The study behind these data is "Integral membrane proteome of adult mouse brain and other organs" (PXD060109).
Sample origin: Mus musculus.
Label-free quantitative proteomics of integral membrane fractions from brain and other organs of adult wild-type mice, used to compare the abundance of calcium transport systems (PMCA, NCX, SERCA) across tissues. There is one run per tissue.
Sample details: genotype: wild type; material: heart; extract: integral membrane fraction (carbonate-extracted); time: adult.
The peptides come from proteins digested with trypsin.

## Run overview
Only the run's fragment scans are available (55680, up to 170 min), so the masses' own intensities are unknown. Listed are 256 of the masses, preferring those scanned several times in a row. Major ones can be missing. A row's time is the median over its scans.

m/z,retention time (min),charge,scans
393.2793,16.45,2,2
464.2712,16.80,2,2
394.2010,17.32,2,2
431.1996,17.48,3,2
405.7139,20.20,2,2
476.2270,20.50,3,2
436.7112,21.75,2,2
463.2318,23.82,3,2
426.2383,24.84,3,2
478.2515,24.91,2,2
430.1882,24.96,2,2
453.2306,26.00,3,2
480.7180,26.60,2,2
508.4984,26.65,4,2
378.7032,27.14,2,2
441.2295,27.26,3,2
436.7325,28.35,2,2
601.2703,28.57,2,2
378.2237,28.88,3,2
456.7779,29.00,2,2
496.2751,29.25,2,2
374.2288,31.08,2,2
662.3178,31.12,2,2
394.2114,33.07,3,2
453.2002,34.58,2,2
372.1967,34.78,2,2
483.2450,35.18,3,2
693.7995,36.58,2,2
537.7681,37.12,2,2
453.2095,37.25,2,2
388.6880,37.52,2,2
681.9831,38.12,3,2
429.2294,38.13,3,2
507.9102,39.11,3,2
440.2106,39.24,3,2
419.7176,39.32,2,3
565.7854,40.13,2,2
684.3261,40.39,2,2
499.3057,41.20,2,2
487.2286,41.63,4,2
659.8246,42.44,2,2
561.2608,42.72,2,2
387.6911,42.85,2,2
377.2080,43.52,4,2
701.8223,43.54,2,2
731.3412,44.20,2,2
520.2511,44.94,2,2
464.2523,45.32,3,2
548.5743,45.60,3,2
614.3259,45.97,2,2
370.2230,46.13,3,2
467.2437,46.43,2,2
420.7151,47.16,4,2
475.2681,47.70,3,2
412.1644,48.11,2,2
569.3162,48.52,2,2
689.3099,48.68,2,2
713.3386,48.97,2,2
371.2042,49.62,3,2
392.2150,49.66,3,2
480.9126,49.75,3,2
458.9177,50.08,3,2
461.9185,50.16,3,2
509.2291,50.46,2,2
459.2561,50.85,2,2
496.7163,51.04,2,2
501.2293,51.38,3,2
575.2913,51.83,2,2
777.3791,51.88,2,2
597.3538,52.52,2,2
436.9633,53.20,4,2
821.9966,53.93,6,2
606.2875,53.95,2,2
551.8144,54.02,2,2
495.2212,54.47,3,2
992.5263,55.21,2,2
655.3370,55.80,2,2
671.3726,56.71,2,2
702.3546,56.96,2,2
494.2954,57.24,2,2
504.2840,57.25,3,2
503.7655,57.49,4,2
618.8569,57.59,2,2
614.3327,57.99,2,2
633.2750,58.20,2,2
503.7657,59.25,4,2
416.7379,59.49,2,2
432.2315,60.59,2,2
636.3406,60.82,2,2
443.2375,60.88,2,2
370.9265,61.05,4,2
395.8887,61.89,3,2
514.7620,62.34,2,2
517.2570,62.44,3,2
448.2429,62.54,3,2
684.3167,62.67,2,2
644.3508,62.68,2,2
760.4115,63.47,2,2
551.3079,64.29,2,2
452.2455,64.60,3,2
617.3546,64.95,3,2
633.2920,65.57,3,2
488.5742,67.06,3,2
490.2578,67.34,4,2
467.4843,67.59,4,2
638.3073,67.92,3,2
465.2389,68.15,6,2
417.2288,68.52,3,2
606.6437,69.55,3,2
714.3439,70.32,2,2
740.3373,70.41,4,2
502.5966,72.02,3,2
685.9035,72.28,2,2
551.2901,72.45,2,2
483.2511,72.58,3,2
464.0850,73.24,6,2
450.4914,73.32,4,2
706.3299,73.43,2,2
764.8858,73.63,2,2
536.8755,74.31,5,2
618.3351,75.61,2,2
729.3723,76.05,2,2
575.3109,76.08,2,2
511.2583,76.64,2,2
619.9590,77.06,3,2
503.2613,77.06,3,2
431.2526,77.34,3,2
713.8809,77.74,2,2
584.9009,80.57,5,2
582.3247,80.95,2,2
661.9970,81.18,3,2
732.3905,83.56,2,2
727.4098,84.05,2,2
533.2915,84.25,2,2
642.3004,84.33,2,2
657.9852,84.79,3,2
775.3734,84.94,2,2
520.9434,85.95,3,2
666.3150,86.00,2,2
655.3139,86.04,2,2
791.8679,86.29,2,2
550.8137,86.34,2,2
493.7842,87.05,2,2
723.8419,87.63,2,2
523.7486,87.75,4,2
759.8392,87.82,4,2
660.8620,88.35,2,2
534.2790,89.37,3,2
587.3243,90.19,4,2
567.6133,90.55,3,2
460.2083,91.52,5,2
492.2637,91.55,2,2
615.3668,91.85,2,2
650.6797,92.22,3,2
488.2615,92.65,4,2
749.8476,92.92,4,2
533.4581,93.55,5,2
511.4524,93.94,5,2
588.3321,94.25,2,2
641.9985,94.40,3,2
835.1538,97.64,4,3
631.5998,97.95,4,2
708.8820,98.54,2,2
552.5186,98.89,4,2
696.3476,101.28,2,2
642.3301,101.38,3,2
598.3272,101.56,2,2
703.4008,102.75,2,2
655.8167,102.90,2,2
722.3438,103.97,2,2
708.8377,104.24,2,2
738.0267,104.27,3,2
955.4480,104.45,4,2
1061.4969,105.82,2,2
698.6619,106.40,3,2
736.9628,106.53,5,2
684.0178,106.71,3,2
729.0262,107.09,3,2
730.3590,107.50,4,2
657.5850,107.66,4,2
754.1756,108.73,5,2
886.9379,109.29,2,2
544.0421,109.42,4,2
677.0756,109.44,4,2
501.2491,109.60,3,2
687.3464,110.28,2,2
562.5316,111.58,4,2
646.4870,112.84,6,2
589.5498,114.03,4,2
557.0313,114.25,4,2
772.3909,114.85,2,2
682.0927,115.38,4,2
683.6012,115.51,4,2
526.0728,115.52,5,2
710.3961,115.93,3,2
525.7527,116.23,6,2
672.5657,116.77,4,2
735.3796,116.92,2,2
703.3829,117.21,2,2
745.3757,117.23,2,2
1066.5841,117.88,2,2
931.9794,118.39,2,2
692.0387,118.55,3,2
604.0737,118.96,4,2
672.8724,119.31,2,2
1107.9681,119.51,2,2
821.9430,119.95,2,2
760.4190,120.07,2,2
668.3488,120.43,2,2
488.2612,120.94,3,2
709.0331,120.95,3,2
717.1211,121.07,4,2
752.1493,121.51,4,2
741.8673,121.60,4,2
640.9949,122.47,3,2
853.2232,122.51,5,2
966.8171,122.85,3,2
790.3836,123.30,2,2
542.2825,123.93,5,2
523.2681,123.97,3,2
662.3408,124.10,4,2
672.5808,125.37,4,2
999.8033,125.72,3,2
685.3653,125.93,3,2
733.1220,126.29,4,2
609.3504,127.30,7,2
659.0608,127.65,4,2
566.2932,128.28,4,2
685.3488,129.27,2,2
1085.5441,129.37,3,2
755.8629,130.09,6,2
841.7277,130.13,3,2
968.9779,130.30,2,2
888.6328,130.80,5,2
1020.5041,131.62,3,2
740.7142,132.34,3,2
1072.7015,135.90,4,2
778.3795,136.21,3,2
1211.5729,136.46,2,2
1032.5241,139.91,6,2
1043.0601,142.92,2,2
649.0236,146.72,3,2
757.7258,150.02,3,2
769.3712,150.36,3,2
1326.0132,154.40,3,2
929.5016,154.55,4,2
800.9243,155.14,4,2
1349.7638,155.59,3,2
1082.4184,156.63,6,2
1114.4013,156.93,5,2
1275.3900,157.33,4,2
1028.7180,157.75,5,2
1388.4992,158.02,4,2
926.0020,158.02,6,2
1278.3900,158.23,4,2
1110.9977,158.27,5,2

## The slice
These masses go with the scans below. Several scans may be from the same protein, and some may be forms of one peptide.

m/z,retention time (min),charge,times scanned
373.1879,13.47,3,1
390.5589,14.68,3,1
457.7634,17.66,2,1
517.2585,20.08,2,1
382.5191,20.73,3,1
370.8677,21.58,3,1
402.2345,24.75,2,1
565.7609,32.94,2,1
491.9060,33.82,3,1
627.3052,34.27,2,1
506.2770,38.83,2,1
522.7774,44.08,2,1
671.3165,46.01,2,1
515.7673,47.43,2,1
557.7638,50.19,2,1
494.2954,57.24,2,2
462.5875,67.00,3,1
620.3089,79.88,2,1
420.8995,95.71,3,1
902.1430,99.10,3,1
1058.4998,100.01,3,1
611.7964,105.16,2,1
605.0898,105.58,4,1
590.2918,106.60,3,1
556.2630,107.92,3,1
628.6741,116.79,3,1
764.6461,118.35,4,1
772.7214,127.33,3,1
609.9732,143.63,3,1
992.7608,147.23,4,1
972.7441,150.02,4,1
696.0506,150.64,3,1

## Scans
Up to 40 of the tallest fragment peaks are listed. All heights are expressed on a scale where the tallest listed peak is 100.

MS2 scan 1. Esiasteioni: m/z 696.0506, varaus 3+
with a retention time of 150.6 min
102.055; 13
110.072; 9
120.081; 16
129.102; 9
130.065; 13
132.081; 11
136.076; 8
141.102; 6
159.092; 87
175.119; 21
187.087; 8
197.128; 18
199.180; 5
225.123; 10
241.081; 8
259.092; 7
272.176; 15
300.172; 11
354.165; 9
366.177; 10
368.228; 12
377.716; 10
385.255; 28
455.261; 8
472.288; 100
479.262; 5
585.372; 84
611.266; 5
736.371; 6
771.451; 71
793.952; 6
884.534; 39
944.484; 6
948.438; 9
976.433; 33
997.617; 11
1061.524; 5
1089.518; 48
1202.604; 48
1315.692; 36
Fragment matches:
imm(E): 102.055
imm(H): 110.072
imm(W): 159.092
y1: 175.119
a2: 197.128
b2: 225.123
int(EE-H2O): 241.081
int(EE): 259.092
int(LW-CO): 272.176
int(LW): 300.172
b3: 354.165
int(LDH): 366.177
y3-NH3: 368.228
y6-NH3 2+: 377.716
y3: 385.255
y4-NH3: 455.261
y4: 472.288
int(LDHL): 479.262
y5: 585.372
b5: 611.266
y6: 771.451
y13-NH3 2+: 793.952
y7: 884.534
a8: 948.438
b8: 976.433
y8: 997.617
a9: 1061.524
b9: 1089.518
b10: 1202.604
b11: 1315.692
Candidate: [Gln->pyro-Glu]-QLEEQLDHLLLWLSPIR
Posterior probability: 0.99

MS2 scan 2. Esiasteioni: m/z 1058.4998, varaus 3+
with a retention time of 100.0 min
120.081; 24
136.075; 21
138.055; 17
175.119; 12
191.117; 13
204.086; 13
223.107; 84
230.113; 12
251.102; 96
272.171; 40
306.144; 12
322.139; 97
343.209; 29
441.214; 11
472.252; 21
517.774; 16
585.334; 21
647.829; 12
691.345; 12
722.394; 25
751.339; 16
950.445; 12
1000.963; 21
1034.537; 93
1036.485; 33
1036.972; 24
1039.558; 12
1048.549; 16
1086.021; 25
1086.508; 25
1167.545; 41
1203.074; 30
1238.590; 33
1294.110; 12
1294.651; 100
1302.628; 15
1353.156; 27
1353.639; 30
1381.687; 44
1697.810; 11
Fragment matches:
imm(F): 120.081
imm(Y): 136.075
y1: 175.119
a2: 223.107
int(TQ): 230.113
b2: 251.102
y2: 272.171
int(AAY): 306.144
b3: 322.139
y3: 343.209
y4: 472.252
y9 2+: 517.774
y5: 585.334
y11 2+: 647.829
y12 2+: 691.345
y6: 722.394
b7-H2O: 751.339
y17 2+: 950.445
y18 2+: 1000.963
y9: 1034.537
y19 2+: 1036.485
y20 2+: 1086.021
y21 2+: 1167.545
y22 2+: 1203.074
y23 2+: 1238.590
y24-NH3 2+: 1294.110
y11: 1294.651
y24 2+: 1302.628
y12: 1381.687
y15: 1697.810
Candidate: SYAFTQAAYVATSDSTQSPYPSQHLEAPR
Posterior probability: 0.99

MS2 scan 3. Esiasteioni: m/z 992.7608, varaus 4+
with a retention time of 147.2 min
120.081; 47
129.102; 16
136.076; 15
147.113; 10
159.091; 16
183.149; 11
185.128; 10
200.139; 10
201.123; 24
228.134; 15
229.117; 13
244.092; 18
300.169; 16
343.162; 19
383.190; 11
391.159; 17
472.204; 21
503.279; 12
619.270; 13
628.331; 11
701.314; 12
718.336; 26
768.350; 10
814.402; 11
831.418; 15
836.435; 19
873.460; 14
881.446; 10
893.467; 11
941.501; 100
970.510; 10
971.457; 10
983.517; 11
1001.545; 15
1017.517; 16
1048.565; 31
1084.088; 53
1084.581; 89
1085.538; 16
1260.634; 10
Fragment matches:
imm(F): 120.081
y1-H2O: 129.102
y1: 147.113
imm(W): 159.091
int(IA): 185.128
int(LN-CO): 200.139
a2: 201.123
int(LN): 228.134
b2: 229.117
int(NE): 244.092
y5-NH3 2+: 300.169
b3: 343.162
int(PLGD): 383.190
int(NEF): 391.159
b4: 472.204
y4: 503.279
b5: 619.270
b6-NH3: 701.314
b6: 718.336
b7-NH3: 814.402
b7: 831.418
y14 2+: 836.435
y7: 873.460
y16 2+: 941.501
y17-NH3 2+: 983.517
y8: 1001.545
b8: 1017.517
y18 2+: 1048.565
y19 2+: 1084.088
y19 2+ 13C: 1084.581
Candidate: DLNEFVLWLEEADNIAITPLGDEQQLKEQLEQVK
Posterior probability: 0.90

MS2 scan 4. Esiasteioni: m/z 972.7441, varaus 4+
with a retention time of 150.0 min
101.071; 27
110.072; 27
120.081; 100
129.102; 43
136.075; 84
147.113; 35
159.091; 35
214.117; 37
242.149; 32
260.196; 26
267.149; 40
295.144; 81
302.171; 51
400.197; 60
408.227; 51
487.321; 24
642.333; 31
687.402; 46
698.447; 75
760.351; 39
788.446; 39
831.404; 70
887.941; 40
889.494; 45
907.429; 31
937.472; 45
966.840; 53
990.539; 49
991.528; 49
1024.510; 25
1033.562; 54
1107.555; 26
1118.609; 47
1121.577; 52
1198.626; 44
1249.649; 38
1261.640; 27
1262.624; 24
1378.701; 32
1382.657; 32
Fragment matches:
imm(Q): 101.071
imm(F): 120.081
y1-H2O: 129.102
imm(Y): 136.075
y1: 147.113
imm(W): 159.091
b2: 214.117
int(QL): 242.149
y2: 260.196
b3: 400.197
y4: 487.321
b5: 642.333
y6: 687.402
y7: 788.446
y8: 889.494
y9: 990.539
y10: 1121.577
y11: 1249.649
b10: 1261.640
y12: 1378.701
Candidate: VNWLEYQTNIITFYNQLQQLEQMTTTAENLLK
Posterior probability: 0.90

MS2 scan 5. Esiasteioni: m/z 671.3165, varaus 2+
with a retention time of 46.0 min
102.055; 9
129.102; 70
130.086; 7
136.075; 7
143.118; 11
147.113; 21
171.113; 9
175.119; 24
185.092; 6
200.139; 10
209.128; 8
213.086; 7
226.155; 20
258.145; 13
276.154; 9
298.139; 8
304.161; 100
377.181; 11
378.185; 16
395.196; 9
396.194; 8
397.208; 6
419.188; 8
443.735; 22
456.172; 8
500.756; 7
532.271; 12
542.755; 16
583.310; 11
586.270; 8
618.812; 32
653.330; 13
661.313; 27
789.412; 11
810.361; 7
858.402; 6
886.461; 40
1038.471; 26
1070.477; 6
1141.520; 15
Fragment matches:
imm(E): 102.055
y1: 175.119
a2: 185.092
b2: 213.086
int(PK): 226.155
int(KE): 258.145
y2: 304.161
y3: 419.188
y7 2+: 443.735
b4: 456.172
y8 2+: 500.756
y4: 532.271
int(PKELD): 583.310
y5: 661.313
y6: 789.412
b7: 810.361
y7: 886.461
b9: 1038.471
Candidate: [Gln->pyro-Glu]-QTENPKELDER
Posterior probability: 0.99

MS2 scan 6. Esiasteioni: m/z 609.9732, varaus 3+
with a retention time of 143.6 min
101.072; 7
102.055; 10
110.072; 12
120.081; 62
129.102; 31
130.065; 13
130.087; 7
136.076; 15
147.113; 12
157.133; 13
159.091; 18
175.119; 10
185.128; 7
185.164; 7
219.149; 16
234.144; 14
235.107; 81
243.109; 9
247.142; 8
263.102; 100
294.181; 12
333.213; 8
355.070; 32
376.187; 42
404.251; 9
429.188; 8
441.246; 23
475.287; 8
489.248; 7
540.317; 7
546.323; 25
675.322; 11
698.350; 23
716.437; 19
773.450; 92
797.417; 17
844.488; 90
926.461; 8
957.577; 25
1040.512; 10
Fragment matches:
imm(Q): 101.072
imm(E): 102.055
imm(F): 120.081
y1-H2O: 129.102
y1-NH3: 130.087
y1: 147.113
imm(W): 159.091
a2: 219.149
b2: 247.142
y2: 294.181
int(NQW): 429.188
y3: 441.246
b4: 489.248
b5: 675.322
y5: 698.350
y6: 797.417
y7: 926.461
y8: 1040.512
Candidate: VFNQWLNEVEQFFK
Posterior probability: 0.99
Likely also present: DFLAGGIAAAVSK, 2+, precursor 610.34. Ions: y2 234.144, b2 263.102, y3 333.213, b3 376.187, y4 404.251, y5 475.287, y6 546.323, y9 773.450, y10 844.488, y11 957.577

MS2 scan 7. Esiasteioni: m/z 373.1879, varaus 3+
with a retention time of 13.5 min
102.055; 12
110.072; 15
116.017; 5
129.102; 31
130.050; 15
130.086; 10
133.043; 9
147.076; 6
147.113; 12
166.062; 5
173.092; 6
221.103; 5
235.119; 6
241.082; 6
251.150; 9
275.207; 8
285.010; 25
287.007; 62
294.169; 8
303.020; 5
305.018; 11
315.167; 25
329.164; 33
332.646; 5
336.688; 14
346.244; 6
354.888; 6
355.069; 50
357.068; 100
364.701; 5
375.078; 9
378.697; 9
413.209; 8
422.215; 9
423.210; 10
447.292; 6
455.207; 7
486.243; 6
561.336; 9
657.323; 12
Fragment matches:
imm(E): 102.055
imm(H): 110.072
y1-NH3: 130.050
y1: 147.076
b2: 294.169
int(VSQ): 315.167
b5 2+: 329.164
b6 2+: 378.697
b7-H2O 2+: 413.209
b7 2+: 422.215
b3: 423.210
b8 2+: 486.243
b5: 657.323
Candidate: RHEPHVSQQ
Posterior probability: 0.99

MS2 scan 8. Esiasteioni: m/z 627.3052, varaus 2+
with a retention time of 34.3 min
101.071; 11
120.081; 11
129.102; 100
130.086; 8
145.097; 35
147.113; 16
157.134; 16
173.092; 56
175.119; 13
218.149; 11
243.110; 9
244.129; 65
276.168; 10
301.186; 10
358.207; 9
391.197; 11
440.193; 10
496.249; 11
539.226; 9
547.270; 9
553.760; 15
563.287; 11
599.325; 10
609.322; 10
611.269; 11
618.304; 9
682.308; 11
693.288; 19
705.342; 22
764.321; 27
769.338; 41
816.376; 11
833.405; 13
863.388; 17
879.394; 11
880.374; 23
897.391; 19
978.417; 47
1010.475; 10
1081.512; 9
Fragment matches:
imm(Q): 101.071
y1-H2O: 129.102
y1-NH3: 130.086
a2: 145.097
y1: 147.113
b2: 173.092
b3: 244.129
y8-H2O 2+: 440.193
y5-CH4SO: 547.270
y5: 611.269
precursor-H2O 2+: 618.304
y6: 682.308
y7-CH4SO: 705.342
y7: 769.338
y8-H2O: 879.394
y8-NH3: 880.374
y8: 897.391
y9: 1010.475
y10: 1081.512
Candidate: TAALQSATSM[Oxidation]EK
Posterior probability: 0.99

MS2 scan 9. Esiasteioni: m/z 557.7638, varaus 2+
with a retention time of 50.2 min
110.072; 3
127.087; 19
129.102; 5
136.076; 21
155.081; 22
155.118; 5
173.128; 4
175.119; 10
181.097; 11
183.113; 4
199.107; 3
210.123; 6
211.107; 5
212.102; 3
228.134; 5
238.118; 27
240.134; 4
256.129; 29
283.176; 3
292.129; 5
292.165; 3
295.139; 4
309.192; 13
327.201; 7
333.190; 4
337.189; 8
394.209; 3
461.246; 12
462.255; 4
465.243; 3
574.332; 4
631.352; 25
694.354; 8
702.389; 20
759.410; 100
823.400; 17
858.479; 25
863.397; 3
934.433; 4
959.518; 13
Fragment matches:
imm(Y): 136.076
y1: 175.119
b2: 292.129
y6: 694.354
y7: 823.400
y8-NH3: 934.433
Candidate: YQETMSSIR
Posterior probability: 0.90

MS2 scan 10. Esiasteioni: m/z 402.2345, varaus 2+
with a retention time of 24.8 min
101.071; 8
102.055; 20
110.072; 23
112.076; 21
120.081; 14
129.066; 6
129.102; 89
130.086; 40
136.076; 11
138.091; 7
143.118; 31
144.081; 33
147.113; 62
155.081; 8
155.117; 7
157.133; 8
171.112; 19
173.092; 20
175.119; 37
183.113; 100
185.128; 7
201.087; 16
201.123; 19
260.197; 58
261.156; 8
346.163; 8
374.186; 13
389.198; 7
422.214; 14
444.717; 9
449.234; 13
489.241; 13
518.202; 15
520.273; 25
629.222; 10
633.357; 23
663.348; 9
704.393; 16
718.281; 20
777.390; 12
Fragment matches:
y1-H2O: 129.102
y1-NH3: 130.086
a2: 143.118
y1: 147.113
b2: 171.112
y2: 261.156
y4: 449.234
y5: 520.273
y6: 633.357
y7: 704.393
Candidate: VAIASTNK
Posterior probability: 0.99

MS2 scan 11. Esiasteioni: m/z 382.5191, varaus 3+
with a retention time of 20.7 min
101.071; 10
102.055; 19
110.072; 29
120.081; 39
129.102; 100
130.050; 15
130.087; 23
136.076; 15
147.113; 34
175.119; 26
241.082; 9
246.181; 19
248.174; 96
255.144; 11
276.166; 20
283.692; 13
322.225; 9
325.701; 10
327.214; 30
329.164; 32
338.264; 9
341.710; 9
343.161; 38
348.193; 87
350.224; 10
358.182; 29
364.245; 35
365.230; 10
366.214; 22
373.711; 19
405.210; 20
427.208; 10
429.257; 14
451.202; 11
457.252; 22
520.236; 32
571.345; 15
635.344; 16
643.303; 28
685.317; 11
Fragment matches: no ion series assigned
Candidate: no peptide assigned

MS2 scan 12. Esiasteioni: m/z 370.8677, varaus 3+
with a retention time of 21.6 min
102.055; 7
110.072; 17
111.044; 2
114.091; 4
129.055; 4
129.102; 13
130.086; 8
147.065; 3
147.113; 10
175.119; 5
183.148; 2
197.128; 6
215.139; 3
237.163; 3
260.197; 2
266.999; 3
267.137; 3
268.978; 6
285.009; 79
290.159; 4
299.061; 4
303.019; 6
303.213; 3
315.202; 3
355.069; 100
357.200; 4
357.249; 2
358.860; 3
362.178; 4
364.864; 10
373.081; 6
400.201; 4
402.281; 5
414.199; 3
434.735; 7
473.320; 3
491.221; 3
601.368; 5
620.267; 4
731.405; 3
Fragment matches:
a1: 102.055
imm(H): 110.072
y1-H2O: 129.102
y1-NH3: 130.086
y1: 147.113
a2: 215.139
y4 2+: 237.163
y7 3+: 290.159
y2: 303.213
y6-H2O 2+: 357.200
b3-H2O: 362.178
precursor-H2O 3+: 364.864
y3: 402.281
y7 2+: 434.735
y4: 473.320
b4-H2O: 491.221
b5-H2O: 620.267
y6: 731.405
Candidate: ELHEEAVRK
Posterior probability: 0.99

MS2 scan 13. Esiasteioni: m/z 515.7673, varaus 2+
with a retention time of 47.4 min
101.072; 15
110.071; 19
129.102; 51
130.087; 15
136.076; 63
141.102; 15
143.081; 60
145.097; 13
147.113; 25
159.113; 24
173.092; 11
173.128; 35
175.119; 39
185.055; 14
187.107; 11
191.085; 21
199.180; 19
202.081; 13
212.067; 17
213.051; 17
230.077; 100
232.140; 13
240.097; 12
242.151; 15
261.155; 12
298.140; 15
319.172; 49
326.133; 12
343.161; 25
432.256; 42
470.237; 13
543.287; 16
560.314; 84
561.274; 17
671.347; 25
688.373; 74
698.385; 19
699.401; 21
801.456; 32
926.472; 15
Fragment matches:
imm(Q): 101.072
y1: 175.119
a2: 202.081
b2-H2O: 212.067
b2-NH3: 213.051
b2: 230.077
y2: 232.140
int(LQ): 242.151
y3: 319.172
b3-NH3: 326.133
b3: 343.161
y4: 432.256
y5-NH3: 543.287
y5: 560.314
y6-NH3: 671.347
y6: 688.373
y7: 801.456
Candidate: DNLQQISGR
Posterior probability: 0.99

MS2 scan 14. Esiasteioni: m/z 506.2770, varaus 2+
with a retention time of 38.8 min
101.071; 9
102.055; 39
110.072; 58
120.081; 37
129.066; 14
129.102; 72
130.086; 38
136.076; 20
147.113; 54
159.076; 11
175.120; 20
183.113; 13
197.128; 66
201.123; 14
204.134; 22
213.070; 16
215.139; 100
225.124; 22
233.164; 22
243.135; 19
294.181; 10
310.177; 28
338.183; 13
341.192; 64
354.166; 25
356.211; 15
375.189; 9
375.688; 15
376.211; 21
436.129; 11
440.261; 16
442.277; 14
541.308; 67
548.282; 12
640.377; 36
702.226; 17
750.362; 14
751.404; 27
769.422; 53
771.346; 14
Fragment matches:
a1: 102.055
imm(H): 110.072
y1-H2O: 129.102
y1-NH3: 130.086
y1: 147.113
int(VT-H2O): 183.113
int(VT): 201.123
y2: 204.134
a2: 215.139
b2-H2O: 225.124
b2: 243.135
int(TVH): 338.183
y3: 341.192
b3-H2O: 354.166
y7-H2O 2+: 376.211
y4: 440.261
y5: 541.308
y6: 640.377
y7-H2O: 751.404
y7: 769.422
Candidate: EIEVTVHGK
Posterior probability: 0.99

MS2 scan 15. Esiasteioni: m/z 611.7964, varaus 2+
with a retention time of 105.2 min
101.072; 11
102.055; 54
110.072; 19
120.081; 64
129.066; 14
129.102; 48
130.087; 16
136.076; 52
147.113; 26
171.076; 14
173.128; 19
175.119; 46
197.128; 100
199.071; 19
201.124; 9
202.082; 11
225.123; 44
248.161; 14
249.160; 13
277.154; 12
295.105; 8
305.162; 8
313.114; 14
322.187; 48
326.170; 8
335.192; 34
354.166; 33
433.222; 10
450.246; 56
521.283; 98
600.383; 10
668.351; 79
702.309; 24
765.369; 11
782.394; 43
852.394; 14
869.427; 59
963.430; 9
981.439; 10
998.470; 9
Fragment matches:
imm(Q): 101.072
imm(E): 102.055
imm(F): 120.081
y1: 175.119
a2: 197.128
int(SN): 202.082
b2: 225.123
y2-NH3: 305.162
y2: 322.187
a3: 326.170
b3: 354.166
y3-NH3: 433.222
y3: 450.246
y4: 521.283
y5: 668.351
b6: 702.309
y6-NH3: 765.369
y6: 782.394
y7-NH3: 852.394
y7: 869.427
y8-NH3: 981.439
y8: 998.470
Candidate: [Gln->pyro-Glu]-QIESNFAQFR
Posterior probability: 0.99

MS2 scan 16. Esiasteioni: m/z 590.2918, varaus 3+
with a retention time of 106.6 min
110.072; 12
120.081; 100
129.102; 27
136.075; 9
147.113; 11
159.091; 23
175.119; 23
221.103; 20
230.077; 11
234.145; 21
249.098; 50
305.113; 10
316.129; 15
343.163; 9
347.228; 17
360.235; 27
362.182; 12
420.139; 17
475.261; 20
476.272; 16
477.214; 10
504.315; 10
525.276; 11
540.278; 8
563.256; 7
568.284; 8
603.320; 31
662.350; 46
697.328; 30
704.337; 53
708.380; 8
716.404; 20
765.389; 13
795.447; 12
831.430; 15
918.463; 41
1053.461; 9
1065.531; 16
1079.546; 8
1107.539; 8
Fragment matches:
imm(H): 110.072
imm(F): 120.081
y1: 175.119
a2: 221.103
int(DN): 230.077
b2: 249.098
int(IDN): 343.163
y3: 360.235
b3: 362.182
y4: 475.261
b4: 477.214
y5: 603.320
b6: 704.337
y6: 716.404
y7: 831.430
y8: 918.463
b9: 1053.461
y9: 1065.531
Candidate: [Gln->pyro-Glu]-QHIDNLFSDLQDGKR
Posterior probability: 0.99

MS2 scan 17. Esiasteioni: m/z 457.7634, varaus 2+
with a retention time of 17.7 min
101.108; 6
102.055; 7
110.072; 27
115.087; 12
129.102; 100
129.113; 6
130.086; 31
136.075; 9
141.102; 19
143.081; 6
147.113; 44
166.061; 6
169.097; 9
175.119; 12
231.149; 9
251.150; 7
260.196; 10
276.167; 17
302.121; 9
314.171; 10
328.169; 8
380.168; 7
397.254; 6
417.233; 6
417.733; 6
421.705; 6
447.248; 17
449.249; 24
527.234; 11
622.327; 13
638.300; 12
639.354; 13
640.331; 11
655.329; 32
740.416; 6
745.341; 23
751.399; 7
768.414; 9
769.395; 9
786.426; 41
Fragment matches:
a1: 101.108
imm(H): 110.072
y1-H2O: 129.102
y1-NH3: 130.086
y1: 147.113
int(HI): 251.150
y2: 260.196
b2: 276.167
b5 2+: 328.169
int(QNH): 380.168
y3: 397.254
precursor-NH3 2+: 449.249
int(FQNH): 527.234
y5-NH3: 622.327
b5-NH3: 638.300
y5: 639.354
b5: 655.329
a6: 740.416
b6: 768.414
y6-NH3: 769.395
y6: 786.426
Candidate: KFQNHIK
Posterior probability: 0.99

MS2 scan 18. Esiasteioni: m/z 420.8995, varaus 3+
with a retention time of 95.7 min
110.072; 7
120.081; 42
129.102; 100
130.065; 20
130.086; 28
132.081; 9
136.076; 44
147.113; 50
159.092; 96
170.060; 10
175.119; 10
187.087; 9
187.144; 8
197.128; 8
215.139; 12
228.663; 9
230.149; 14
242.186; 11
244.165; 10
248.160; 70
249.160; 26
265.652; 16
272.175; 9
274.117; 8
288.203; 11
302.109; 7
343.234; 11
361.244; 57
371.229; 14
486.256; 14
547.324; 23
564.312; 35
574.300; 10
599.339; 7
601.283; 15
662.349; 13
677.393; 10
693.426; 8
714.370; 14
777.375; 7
Fragment matches:
y1-H2O: 129.102
y1-NH3: 130.086
y1: 147.113
imm(W): 159.092
int(LT-CO): 187.144
int(LT-H2O): 197.128
int(LT): 215.139
y2-H2O: 230.149
b2: 242.186
y2: 248.160
y4-NH3 2+: 265.652
a3: 343.234
y3: 361.244
b3: 371.229
int(KELD): 486.256
y4: 547.324
y9 2+: 574.300
b5: 599.339
y5: 662.349
b6: 714.370
y6: 777.375
Candidate: LKELDDWLTK
Posterior probability: 0.99

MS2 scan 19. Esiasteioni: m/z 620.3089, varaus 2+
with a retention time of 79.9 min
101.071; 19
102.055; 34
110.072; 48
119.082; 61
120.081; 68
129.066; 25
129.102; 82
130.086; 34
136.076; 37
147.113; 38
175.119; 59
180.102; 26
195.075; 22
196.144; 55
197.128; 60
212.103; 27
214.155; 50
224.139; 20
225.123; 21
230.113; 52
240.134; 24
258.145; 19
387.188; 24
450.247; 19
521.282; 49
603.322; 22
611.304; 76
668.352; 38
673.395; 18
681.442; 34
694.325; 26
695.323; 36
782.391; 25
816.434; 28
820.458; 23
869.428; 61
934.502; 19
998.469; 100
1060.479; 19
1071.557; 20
Relative to scan 15, the neutral mass is about 17.03 Da heavier. Shared peaks include scan 15's y1, y3, y4, y5, y6, y7 and y8.
Fragment matches:
a1: 101.071
imm(E): 102.055
imm(F): 120.081
y1: 175.119
a2: 214.155
b2-H2O: 224.139
b2-NH3: 225.123
y3: 450.247
y4: 521.282
precursor-H2O 2+: 611.304
y5: 668.352
y6: 782.391
y7: 869.428
y8: 998.469
Candidate: QIESNFAQFR
Posterior probability: 0.99

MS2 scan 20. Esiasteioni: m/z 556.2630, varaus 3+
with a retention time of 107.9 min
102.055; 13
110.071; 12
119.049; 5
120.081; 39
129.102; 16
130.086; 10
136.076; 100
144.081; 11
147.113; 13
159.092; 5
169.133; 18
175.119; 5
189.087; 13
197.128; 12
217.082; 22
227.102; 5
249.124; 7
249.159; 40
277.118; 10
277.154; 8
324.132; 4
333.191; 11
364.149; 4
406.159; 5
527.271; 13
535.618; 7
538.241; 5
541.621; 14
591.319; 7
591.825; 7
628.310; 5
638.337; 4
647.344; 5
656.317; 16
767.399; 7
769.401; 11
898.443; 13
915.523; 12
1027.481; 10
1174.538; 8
Fragment matches:
imm(E): 102.055
imm(H): 110.071
imm(F): 120.081
y1-H2O: 129.102
y1-NH3: 130.086
imm(Y): 136.076
y1: 147.113
imm(W): 159.092
int(SE-CO): 189.087
int(SE): 217.082
int(EF-CO): 249.124
a2: 249.159
int(EF): 277.118
b2: 277.154
int(EGH): 324.132
y2: 333.191
int(SEF): 364.149
int(EFE): 406.159
y4: 527.271
y5: 656.317
y6: 769.401
y7: 898.443
y8: 1027.481
y9: 1174.538
Candidate: YLSEFEEIEGHWK
Posterior probability: 0.99

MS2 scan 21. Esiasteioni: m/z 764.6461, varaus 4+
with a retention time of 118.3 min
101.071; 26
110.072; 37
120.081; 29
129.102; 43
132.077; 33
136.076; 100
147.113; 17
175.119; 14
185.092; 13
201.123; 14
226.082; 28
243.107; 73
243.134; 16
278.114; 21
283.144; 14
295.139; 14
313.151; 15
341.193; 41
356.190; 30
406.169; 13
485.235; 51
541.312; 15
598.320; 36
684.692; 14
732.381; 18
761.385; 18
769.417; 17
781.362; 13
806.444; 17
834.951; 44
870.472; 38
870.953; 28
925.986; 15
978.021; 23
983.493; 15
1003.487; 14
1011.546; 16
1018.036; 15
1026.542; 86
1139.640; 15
Fragment matches:
imm(Q): 101.071
imm(H): 110.072
imm(F): 120.081
y1-H2O: 129.102
imm(Y): 136.076
y1: 147.113
int(PS): 185.092
int(VT): 201.123
b2-NH3: 226.082
b2: 243.107
int(LE): 243.134
int(YN): 278.114
int(QPS-H2O): 295.139
int(QPS): 313.151
y3: 341.193
b3: 356.190
int(YNQ): 406.169
b4: 485.235
y5: 541.312
b5: 598.320
y19 3+: 684.692
b6: 761.385
y7: 769.417
y14 2+: 806.444
y15 2+: 834.951
y16 2+: 870.472
y17-NH3 2+: 925.986
y18 2+: 978.021
b8: 1003.487
y9: 1011.546
y19-NH3 2+: 1018.036
y19 2+: 1026.542
y10: 1139.640
Candidate: NQLEIYNQPSQAGPFDIKEIEVTVHGK via the M+1 peak
Posterior probability: 0.99

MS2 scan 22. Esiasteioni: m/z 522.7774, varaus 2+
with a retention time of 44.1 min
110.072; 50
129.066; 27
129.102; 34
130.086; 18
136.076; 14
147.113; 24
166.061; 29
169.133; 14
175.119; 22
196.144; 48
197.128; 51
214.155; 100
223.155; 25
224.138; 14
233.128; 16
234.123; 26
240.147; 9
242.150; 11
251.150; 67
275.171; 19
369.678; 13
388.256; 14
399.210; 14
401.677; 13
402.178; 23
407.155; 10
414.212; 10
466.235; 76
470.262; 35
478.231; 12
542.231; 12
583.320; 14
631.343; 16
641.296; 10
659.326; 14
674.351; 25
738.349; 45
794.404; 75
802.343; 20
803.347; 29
Fragment matches:
imm(H): 110.072
y1-H2O: 129.102
y1-NH3: 130.086
imm(Y): 136.076
y1: 147.113
a2: 223.155
int(LGA): 242.150
b2: 251.150
y3: 275.171
y4: 388.256
int(YNE): 407.155
b3: 414.212
y8 2+: 466.235
y6: 631.343
y7: 794.404
Candidate: LHYNELGAK
Posterior probability: 0.99

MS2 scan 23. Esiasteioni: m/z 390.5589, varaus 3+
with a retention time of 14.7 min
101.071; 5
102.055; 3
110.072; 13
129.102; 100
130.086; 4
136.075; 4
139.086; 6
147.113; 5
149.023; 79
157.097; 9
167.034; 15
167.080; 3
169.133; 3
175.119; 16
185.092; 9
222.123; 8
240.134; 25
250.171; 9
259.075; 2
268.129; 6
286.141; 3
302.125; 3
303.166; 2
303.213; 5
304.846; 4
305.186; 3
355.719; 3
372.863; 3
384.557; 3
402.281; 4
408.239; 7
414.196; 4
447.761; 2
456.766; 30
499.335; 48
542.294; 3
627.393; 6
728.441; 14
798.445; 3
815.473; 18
Fragment matches:
imm(Q): 101.071
a1: 102.055
y1: 175.119
b2-H2O: 240.134
y4 2+: 250.171
int(PST-H2O): 268.129
int(PST): 286.141
y2: 303.213
y8 3+: 304.846
y6-H2O 2+: 355.719
precursor-H2O 3+: 384.557
y3: 402.281
y7 2+: 408.239
int(PSTQ): 414.196
y8-H2O 2+: 447.761
y8 2+: 456.766
y4: 499.335
y5: 627.393
y6: 728.441
y7-NH3: 798.445
y7: 815.473
Candidate: EKPSTQPVKR
Posterior probability: 0.99

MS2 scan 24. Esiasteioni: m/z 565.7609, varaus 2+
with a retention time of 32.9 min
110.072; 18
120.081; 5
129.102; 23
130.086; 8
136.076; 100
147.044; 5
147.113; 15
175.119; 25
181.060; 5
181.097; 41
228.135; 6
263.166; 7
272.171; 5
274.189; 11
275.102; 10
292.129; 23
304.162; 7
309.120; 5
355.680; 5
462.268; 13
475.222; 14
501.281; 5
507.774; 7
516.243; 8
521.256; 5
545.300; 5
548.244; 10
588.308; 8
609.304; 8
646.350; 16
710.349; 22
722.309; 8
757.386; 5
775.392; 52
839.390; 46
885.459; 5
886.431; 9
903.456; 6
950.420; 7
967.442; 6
Compared with scan 9, this peptide measures about 15.99 Da heavier. Shared peaks include scan 9's b2 and y1. Shifted by that mass: scan 9's y6 to 710.349, y7 to 839.390.
Fragment matches:
imm(Y): 136.076
y1: 175.119
b2-NH3: 275.102
b2: 292.129
y6 2+: 355.680
y4: 462.268
y8-H2O 2+: 475.222
y5-CH4SO: 545.300
y5: 609.304
y6-CH4SO: 646.350
y6: 710.349
y7-CH4SO: 775.392
y7: 839.390
y8-CH4SO: 903.456
y8-NH3: 950.420
y8: 967.442
Candidate: YQETM[Oxidation]SSIR
Posterior probability: 0.99

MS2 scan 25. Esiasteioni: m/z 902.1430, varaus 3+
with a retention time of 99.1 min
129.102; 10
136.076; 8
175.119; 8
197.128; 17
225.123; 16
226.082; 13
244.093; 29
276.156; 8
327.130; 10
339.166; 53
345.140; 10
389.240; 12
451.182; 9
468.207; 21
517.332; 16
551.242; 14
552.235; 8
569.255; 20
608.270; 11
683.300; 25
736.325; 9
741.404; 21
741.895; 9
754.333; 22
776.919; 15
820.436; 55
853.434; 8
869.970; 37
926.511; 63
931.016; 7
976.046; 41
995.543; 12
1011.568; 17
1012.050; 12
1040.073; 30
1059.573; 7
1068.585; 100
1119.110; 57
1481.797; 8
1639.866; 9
Fragment matches:
y1-H2O: 129.102
a2: 197.128
b2: 225.123
int(NE-H2O): 226.082
int(NE): 244.093
y2: 276.156
int(NET-H2O): 327.130
b3: 339.166
int(NET): 345.140
y3: 389.240
b4-NH3: 451.182
b4: 468.207
y4: 517.332
b5-H2O: 551.242
b5-NH3: 552.235
b5: 569.255
b6-H2O: 608.270
b7: 683.300
b8-H2O: 736.325
y12 2+: 741.404
b8: 754.333
y13 2+: 776.919
y14 2+: 820.436
y15 2+: 869.970
y16 2+: 926.511
y17 2+: 976.046
y18 2+: 1011.568
y19 2+: 1040.073
y20-H2O 2+: 1059.573
y20 2+: 1068.585
y21 2+: 1119.110
y12: 1481.797
y14: 1639.866
Candidate: [Gln->pyro-Glu]-QLNETGGAVLVSAPIRPEEQDKLEK
Posterior probability: 0.99

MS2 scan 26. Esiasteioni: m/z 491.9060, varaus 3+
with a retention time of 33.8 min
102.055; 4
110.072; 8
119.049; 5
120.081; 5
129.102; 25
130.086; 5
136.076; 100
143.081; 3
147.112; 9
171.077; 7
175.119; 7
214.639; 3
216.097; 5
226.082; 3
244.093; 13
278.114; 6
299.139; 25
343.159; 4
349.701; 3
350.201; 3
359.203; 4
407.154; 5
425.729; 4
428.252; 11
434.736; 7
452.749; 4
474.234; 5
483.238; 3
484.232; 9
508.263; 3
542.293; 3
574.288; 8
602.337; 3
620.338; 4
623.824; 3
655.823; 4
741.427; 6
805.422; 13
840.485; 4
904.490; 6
Fragment matches:
imm(E): 102.055
y1-H2O: 129.102
y1-NH3: 130.086
imm(Y): 136.076
y1: 147.112
int(NE-CO): 216.097
int(NE-H2O): 226.082
int(NE): 244.093
int(YN): 278.114
a2: 299.139
int(NEV): 343.159
int(YNE): 407.154
y4-CH4SO: 428.252
y8 2+: 452.749
y4-H2O: 474.234
y9-H2O 2+: 508.263
y10-CH4SO 2+: 542.293
y10 2+: 574.288
y5-H2O: 602.337
y5: 620.338
y11-CH4SO 2+: 623.824
y11 2+: 655.823
y7-CH4SO: 741.427
y7: 805.422
y8: 904.490
Candidate: YYNEVGQKPTM[Oxidation]K
Posterior probability: 0.99

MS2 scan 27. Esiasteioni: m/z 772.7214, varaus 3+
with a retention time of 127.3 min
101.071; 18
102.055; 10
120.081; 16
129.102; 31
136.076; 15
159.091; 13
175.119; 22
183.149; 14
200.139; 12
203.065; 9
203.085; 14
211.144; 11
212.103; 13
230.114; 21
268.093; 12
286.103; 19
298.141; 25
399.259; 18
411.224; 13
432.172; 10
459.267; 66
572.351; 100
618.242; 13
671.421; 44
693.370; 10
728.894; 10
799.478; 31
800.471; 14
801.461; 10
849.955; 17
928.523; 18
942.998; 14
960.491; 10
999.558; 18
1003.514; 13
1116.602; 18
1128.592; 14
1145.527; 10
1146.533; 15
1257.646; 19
Fragment matches:
imm(Q): 101.071
imm(E): 102.055
imm(W): 159.091
y1: 175.119
int(AK): 200.139
b2: 203.065
int(TQ-H2O): 212.103
int(TQ): 230.114
b3-H2O: 286.103
b4: 432.172
y4: 459.267
y5: 572.351
y6: 671.421
y12 2+: 693.370
y13 2+: 728.894
y7: 799.478
y15 2+: 849.955
y8: 928.523
y16 2+: 942.998
y9: 999.558
y10: 1128.592
y11: 1257.646
Candidate: DSTQWLEAKEEAEQVIGQVR
Posterior probability: 0.99

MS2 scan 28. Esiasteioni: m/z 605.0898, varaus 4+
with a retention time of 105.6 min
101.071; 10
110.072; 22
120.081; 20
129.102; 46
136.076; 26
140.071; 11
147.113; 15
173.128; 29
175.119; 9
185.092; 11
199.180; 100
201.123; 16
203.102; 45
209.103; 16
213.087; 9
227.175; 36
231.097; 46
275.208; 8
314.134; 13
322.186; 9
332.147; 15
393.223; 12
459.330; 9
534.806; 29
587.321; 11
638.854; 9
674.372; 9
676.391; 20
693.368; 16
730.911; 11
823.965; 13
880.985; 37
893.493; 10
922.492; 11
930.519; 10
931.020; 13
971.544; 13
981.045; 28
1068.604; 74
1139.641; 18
Fragment matches:
imm(Q): 101.071
imm(H): 110.072
y1-H2O: 129.102
y1: 147.113
int(TV-CO): 173.128
int(PS): 185.092
a2: 199.180
int(TV): 201.123
int(TE-CO): 203.102
int(AH): 209.103
int(TE-H2O): 213.087
b2: 227.175
int(TE): 231.097
y2: 275.208
int(TET-H2O): 314.134
int(IAH): 322.186
int(TET): 332.147
int(IAHA): 393.223
y4: 459.330
y10 2+: 534.806
y12 2+: 638.854
y13 2+: 674.372
y14 2+: 730.911
y16 2+: 823.965
y17 2+: 880.985
y18 2+: 930.519
y18 2+ 13C: 931.020
y9: 971.544
y19 2+: 981.045
y10: 1068.604
y11: 1139.641
Candidate: LLTETVNSVIAHAPPSAQEALKK
Posterior probability: 0.99

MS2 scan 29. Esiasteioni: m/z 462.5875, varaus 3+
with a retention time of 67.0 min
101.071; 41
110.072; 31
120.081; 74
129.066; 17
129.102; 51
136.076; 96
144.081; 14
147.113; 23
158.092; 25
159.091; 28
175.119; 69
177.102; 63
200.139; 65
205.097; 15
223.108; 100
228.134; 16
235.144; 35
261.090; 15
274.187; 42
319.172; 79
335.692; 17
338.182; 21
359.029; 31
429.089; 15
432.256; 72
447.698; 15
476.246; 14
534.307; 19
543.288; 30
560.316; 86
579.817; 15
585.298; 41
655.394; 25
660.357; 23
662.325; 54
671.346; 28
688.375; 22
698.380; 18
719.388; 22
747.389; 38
Against scan 13, the neutral mass is about 355.22 Da heavier. The peaks in common include that scan's y1, y3, y4, y5 and y6. Moved by the same mass: that scan's b2 to 585.298 (b5 here), b3 to 698.380 (b6 here).
Fragment matches:
imm(Q): 101.071
y1-NH3: 158.092
y1: 175.119
a2: 200.139
b2: 228.134
y3: 319.172
y4: 432.256
y5-NH3: 543.288
y5: 560.316
y10 2+: 579.817
b5: 585.298
y6-NH3: 671.346
y6: 688.375
b6: 698.380
Candidate: NIKDNLQQISGR
Posterior probability: 0.99

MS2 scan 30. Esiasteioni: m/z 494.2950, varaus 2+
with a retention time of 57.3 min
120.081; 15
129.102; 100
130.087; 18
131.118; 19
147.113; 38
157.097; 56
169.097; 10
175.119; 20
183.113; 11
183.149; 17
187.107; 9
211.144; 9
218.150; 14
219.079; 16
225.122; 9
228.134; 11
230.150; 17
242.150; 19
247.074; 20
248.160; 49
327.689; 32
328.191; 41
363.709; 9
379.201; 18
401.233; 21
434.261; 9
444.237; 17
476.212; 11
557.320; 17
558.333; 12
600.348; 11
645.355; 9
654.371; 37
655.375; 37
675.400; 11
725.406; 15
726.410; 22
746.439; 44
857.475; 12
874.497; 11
Fragment matches:
y1-H2O: 129.102
y1-NH3: 130.087
y1: 147.113
b2-NH3: 225.122
b2: 242.150
y4: 434.261
y6: 675.400
y7: 746.439
y8-NH3: 857.475
y8: 874.497
Candidate: LQALQSSLK
Posterior probability: 0.99

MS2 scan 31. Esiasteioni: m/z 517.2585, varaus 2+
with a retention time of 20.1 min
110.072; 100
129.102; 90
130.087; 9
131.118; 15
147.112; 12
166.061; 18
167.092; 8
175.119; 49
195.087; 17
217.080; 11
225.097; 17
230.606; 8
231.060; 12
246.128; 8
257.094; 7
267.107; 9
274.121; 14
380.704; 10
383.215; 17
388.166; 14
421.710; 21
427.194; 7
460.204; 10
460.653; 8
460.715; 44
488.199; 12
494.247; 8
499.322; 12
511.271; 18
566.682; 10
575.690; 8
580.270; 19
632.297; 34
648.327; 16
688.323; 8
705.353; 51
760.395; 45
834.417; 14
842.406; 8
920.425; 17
Fragment matches:
y1: 175.119
a2: 246.128
b2: 274.121
y6 2+: 380.704
y7 2+: 460.715
y5: 632.297
y6: 760.395
y7: 920.425
Candidate: IC[Carbamidomethyl]KDEVNR
Posterior probability: 0.95

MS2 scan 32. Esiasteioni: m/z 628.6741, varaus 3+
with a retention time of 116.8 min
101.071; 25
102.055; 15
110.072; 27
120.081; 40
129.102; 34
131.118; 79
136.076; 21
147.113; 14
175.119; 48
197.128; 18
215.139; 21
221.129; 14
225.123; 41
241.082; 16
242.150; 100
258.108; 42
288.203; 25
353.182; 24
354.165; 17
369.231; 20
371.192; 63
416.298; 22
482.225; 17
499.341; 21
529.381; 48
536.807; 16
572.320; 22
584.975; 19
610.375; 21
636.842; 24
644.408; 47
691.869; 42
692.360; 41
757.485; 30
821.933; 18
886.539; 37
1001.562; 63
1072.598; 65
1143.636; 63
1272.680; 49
Fragment matches:
imm(Q): 101.071
imm(E): 102.055
y1: 175.119
b2-NH3: 225.123
b2: 242.150
int(QE): 258.108
y2: 288.203
b3-H2O: 353.182
b3-NH3: 354.165
b3: 371.192
y3: 416.298
y4: 529.381
y9 2+: 536.807
y10 2+: 572.320
y11 2+: 636.842
y5: 644.408
y12-H2O 2+: 691.869
y12-NH3 2+: 692.360
y6: 757.485
y14 2+: 821.933
y7: 886.539
y8: 1001.562
y9: 1072.598
y10: 1143.636
y11: 1272.680
Candidate: LQELQEAADELDLKLR
Posterior probability: 0.99

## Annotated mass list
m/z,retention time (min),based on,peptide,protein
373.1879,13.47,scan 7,RHEPHVSQQ,Uqcc6
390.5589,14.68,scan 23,EKPSTQPVKR,Dmd
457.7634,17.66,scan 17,KFQNHIK,Dmd
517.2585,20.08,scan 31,IC[Carbamidomethyl]KDEVNR,Dmd
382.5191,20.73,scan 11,not assigned,-
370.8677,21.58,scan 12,ELHEEAVRK,Dmd
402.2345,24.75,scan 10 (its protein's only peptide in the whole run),VAIASTNK,Manbal (rests on one peptide)
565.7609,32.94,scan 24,YQETM[Oxidation]SSIR,Dmd
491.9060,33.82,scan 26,YYNEVGQKPTM[Oxidation]K,Fech
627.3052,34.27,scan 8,TAALQSATSM[Oxidation]EK,Dmd
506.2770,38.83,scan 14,EIEVTVHGK,Dmd
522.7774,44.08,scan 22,LHYNELGAK,Dmd
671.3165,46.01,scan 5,[Gln->pyro-Glu]-QTENPKELDER,Dmd
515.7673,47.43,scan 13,DNLQQISGR,Dmd
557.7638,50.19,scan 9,YQETMSSIR,Dmd
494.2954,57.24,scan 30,LQALQSSLK,Dmd
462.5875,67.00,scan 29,NIKDNLQQISGR,Dmd
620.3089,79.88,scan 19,QIESNFAQFR,Dmd
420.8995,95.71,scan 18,LKELDDWLTK,Dmd
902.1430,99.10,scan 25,[Gln->pyro-Glu]-QLNETGGAVLVSAPIRPEEQDKLEK,Dmd
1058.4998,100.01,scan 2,SYAFTQAAYVATSDSTQSPYPSQHLEAPR,Dmd
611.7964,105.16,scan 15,[Gln->pyro-Glu]-QIESNFAQFR,Dmd
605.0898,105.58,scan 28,LLTETVNSVIAHAPPSAQEALKK,Dmd
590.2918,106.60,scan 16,[Gln->pyro-Glu]-QHIDNLFSDLQDGKR,Dmd
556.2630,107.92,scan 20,YLSEFEEIEGHWK,Dmd
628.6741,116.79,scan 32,LQELQEAADELDLKLR,Dmd
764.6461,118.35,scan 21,NQLEIYNQPSQAGPFDIKEIEVTVHGK via the M+1 peak,Dmd
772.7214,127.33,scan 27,DSTQWLEAKEEAEQVIGQVR,Dmd
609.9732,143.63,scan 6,VFNQWLNEVEQFFK,Dmd
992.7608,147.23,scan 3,DLNEFVLWLEEADNIAITPLGDEQQLKEQLEQVK,Dmd
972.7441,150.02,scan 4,VNWLEYQTNIITFYNQLQQLEQMTTTAENLLK,Dmd
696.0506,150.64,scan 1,[Gln->pyro-Glu]-QLEEQLDHLLLWLSPIR,Dmd

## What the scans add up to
- Scans 1, 2, 3, 4, 5, 6, 8, 9, 12, 13, 14, 15, 16, 17, 18, 19, 20, 21, 22, 23, 24, 25, 27, 28, 29, 30, 31 and 32: 26 peptides of Dystrophin (Dmd, P11531). These scans cover residues 35-49, 300-328, 459-468, 825-856, 874-881, 946-954, 984-992, 1020-1032, 1054-1060, 1218-1240, 1355-1363, 1536-1546, 1552-1560, 1960-1969, 2042-2053, 2062-2073, 2117-2130, 2221-2254, 2269-2293, 2325-2368, 2385-2394, 2574-2593 and 2929-2944 of its 3678 residues.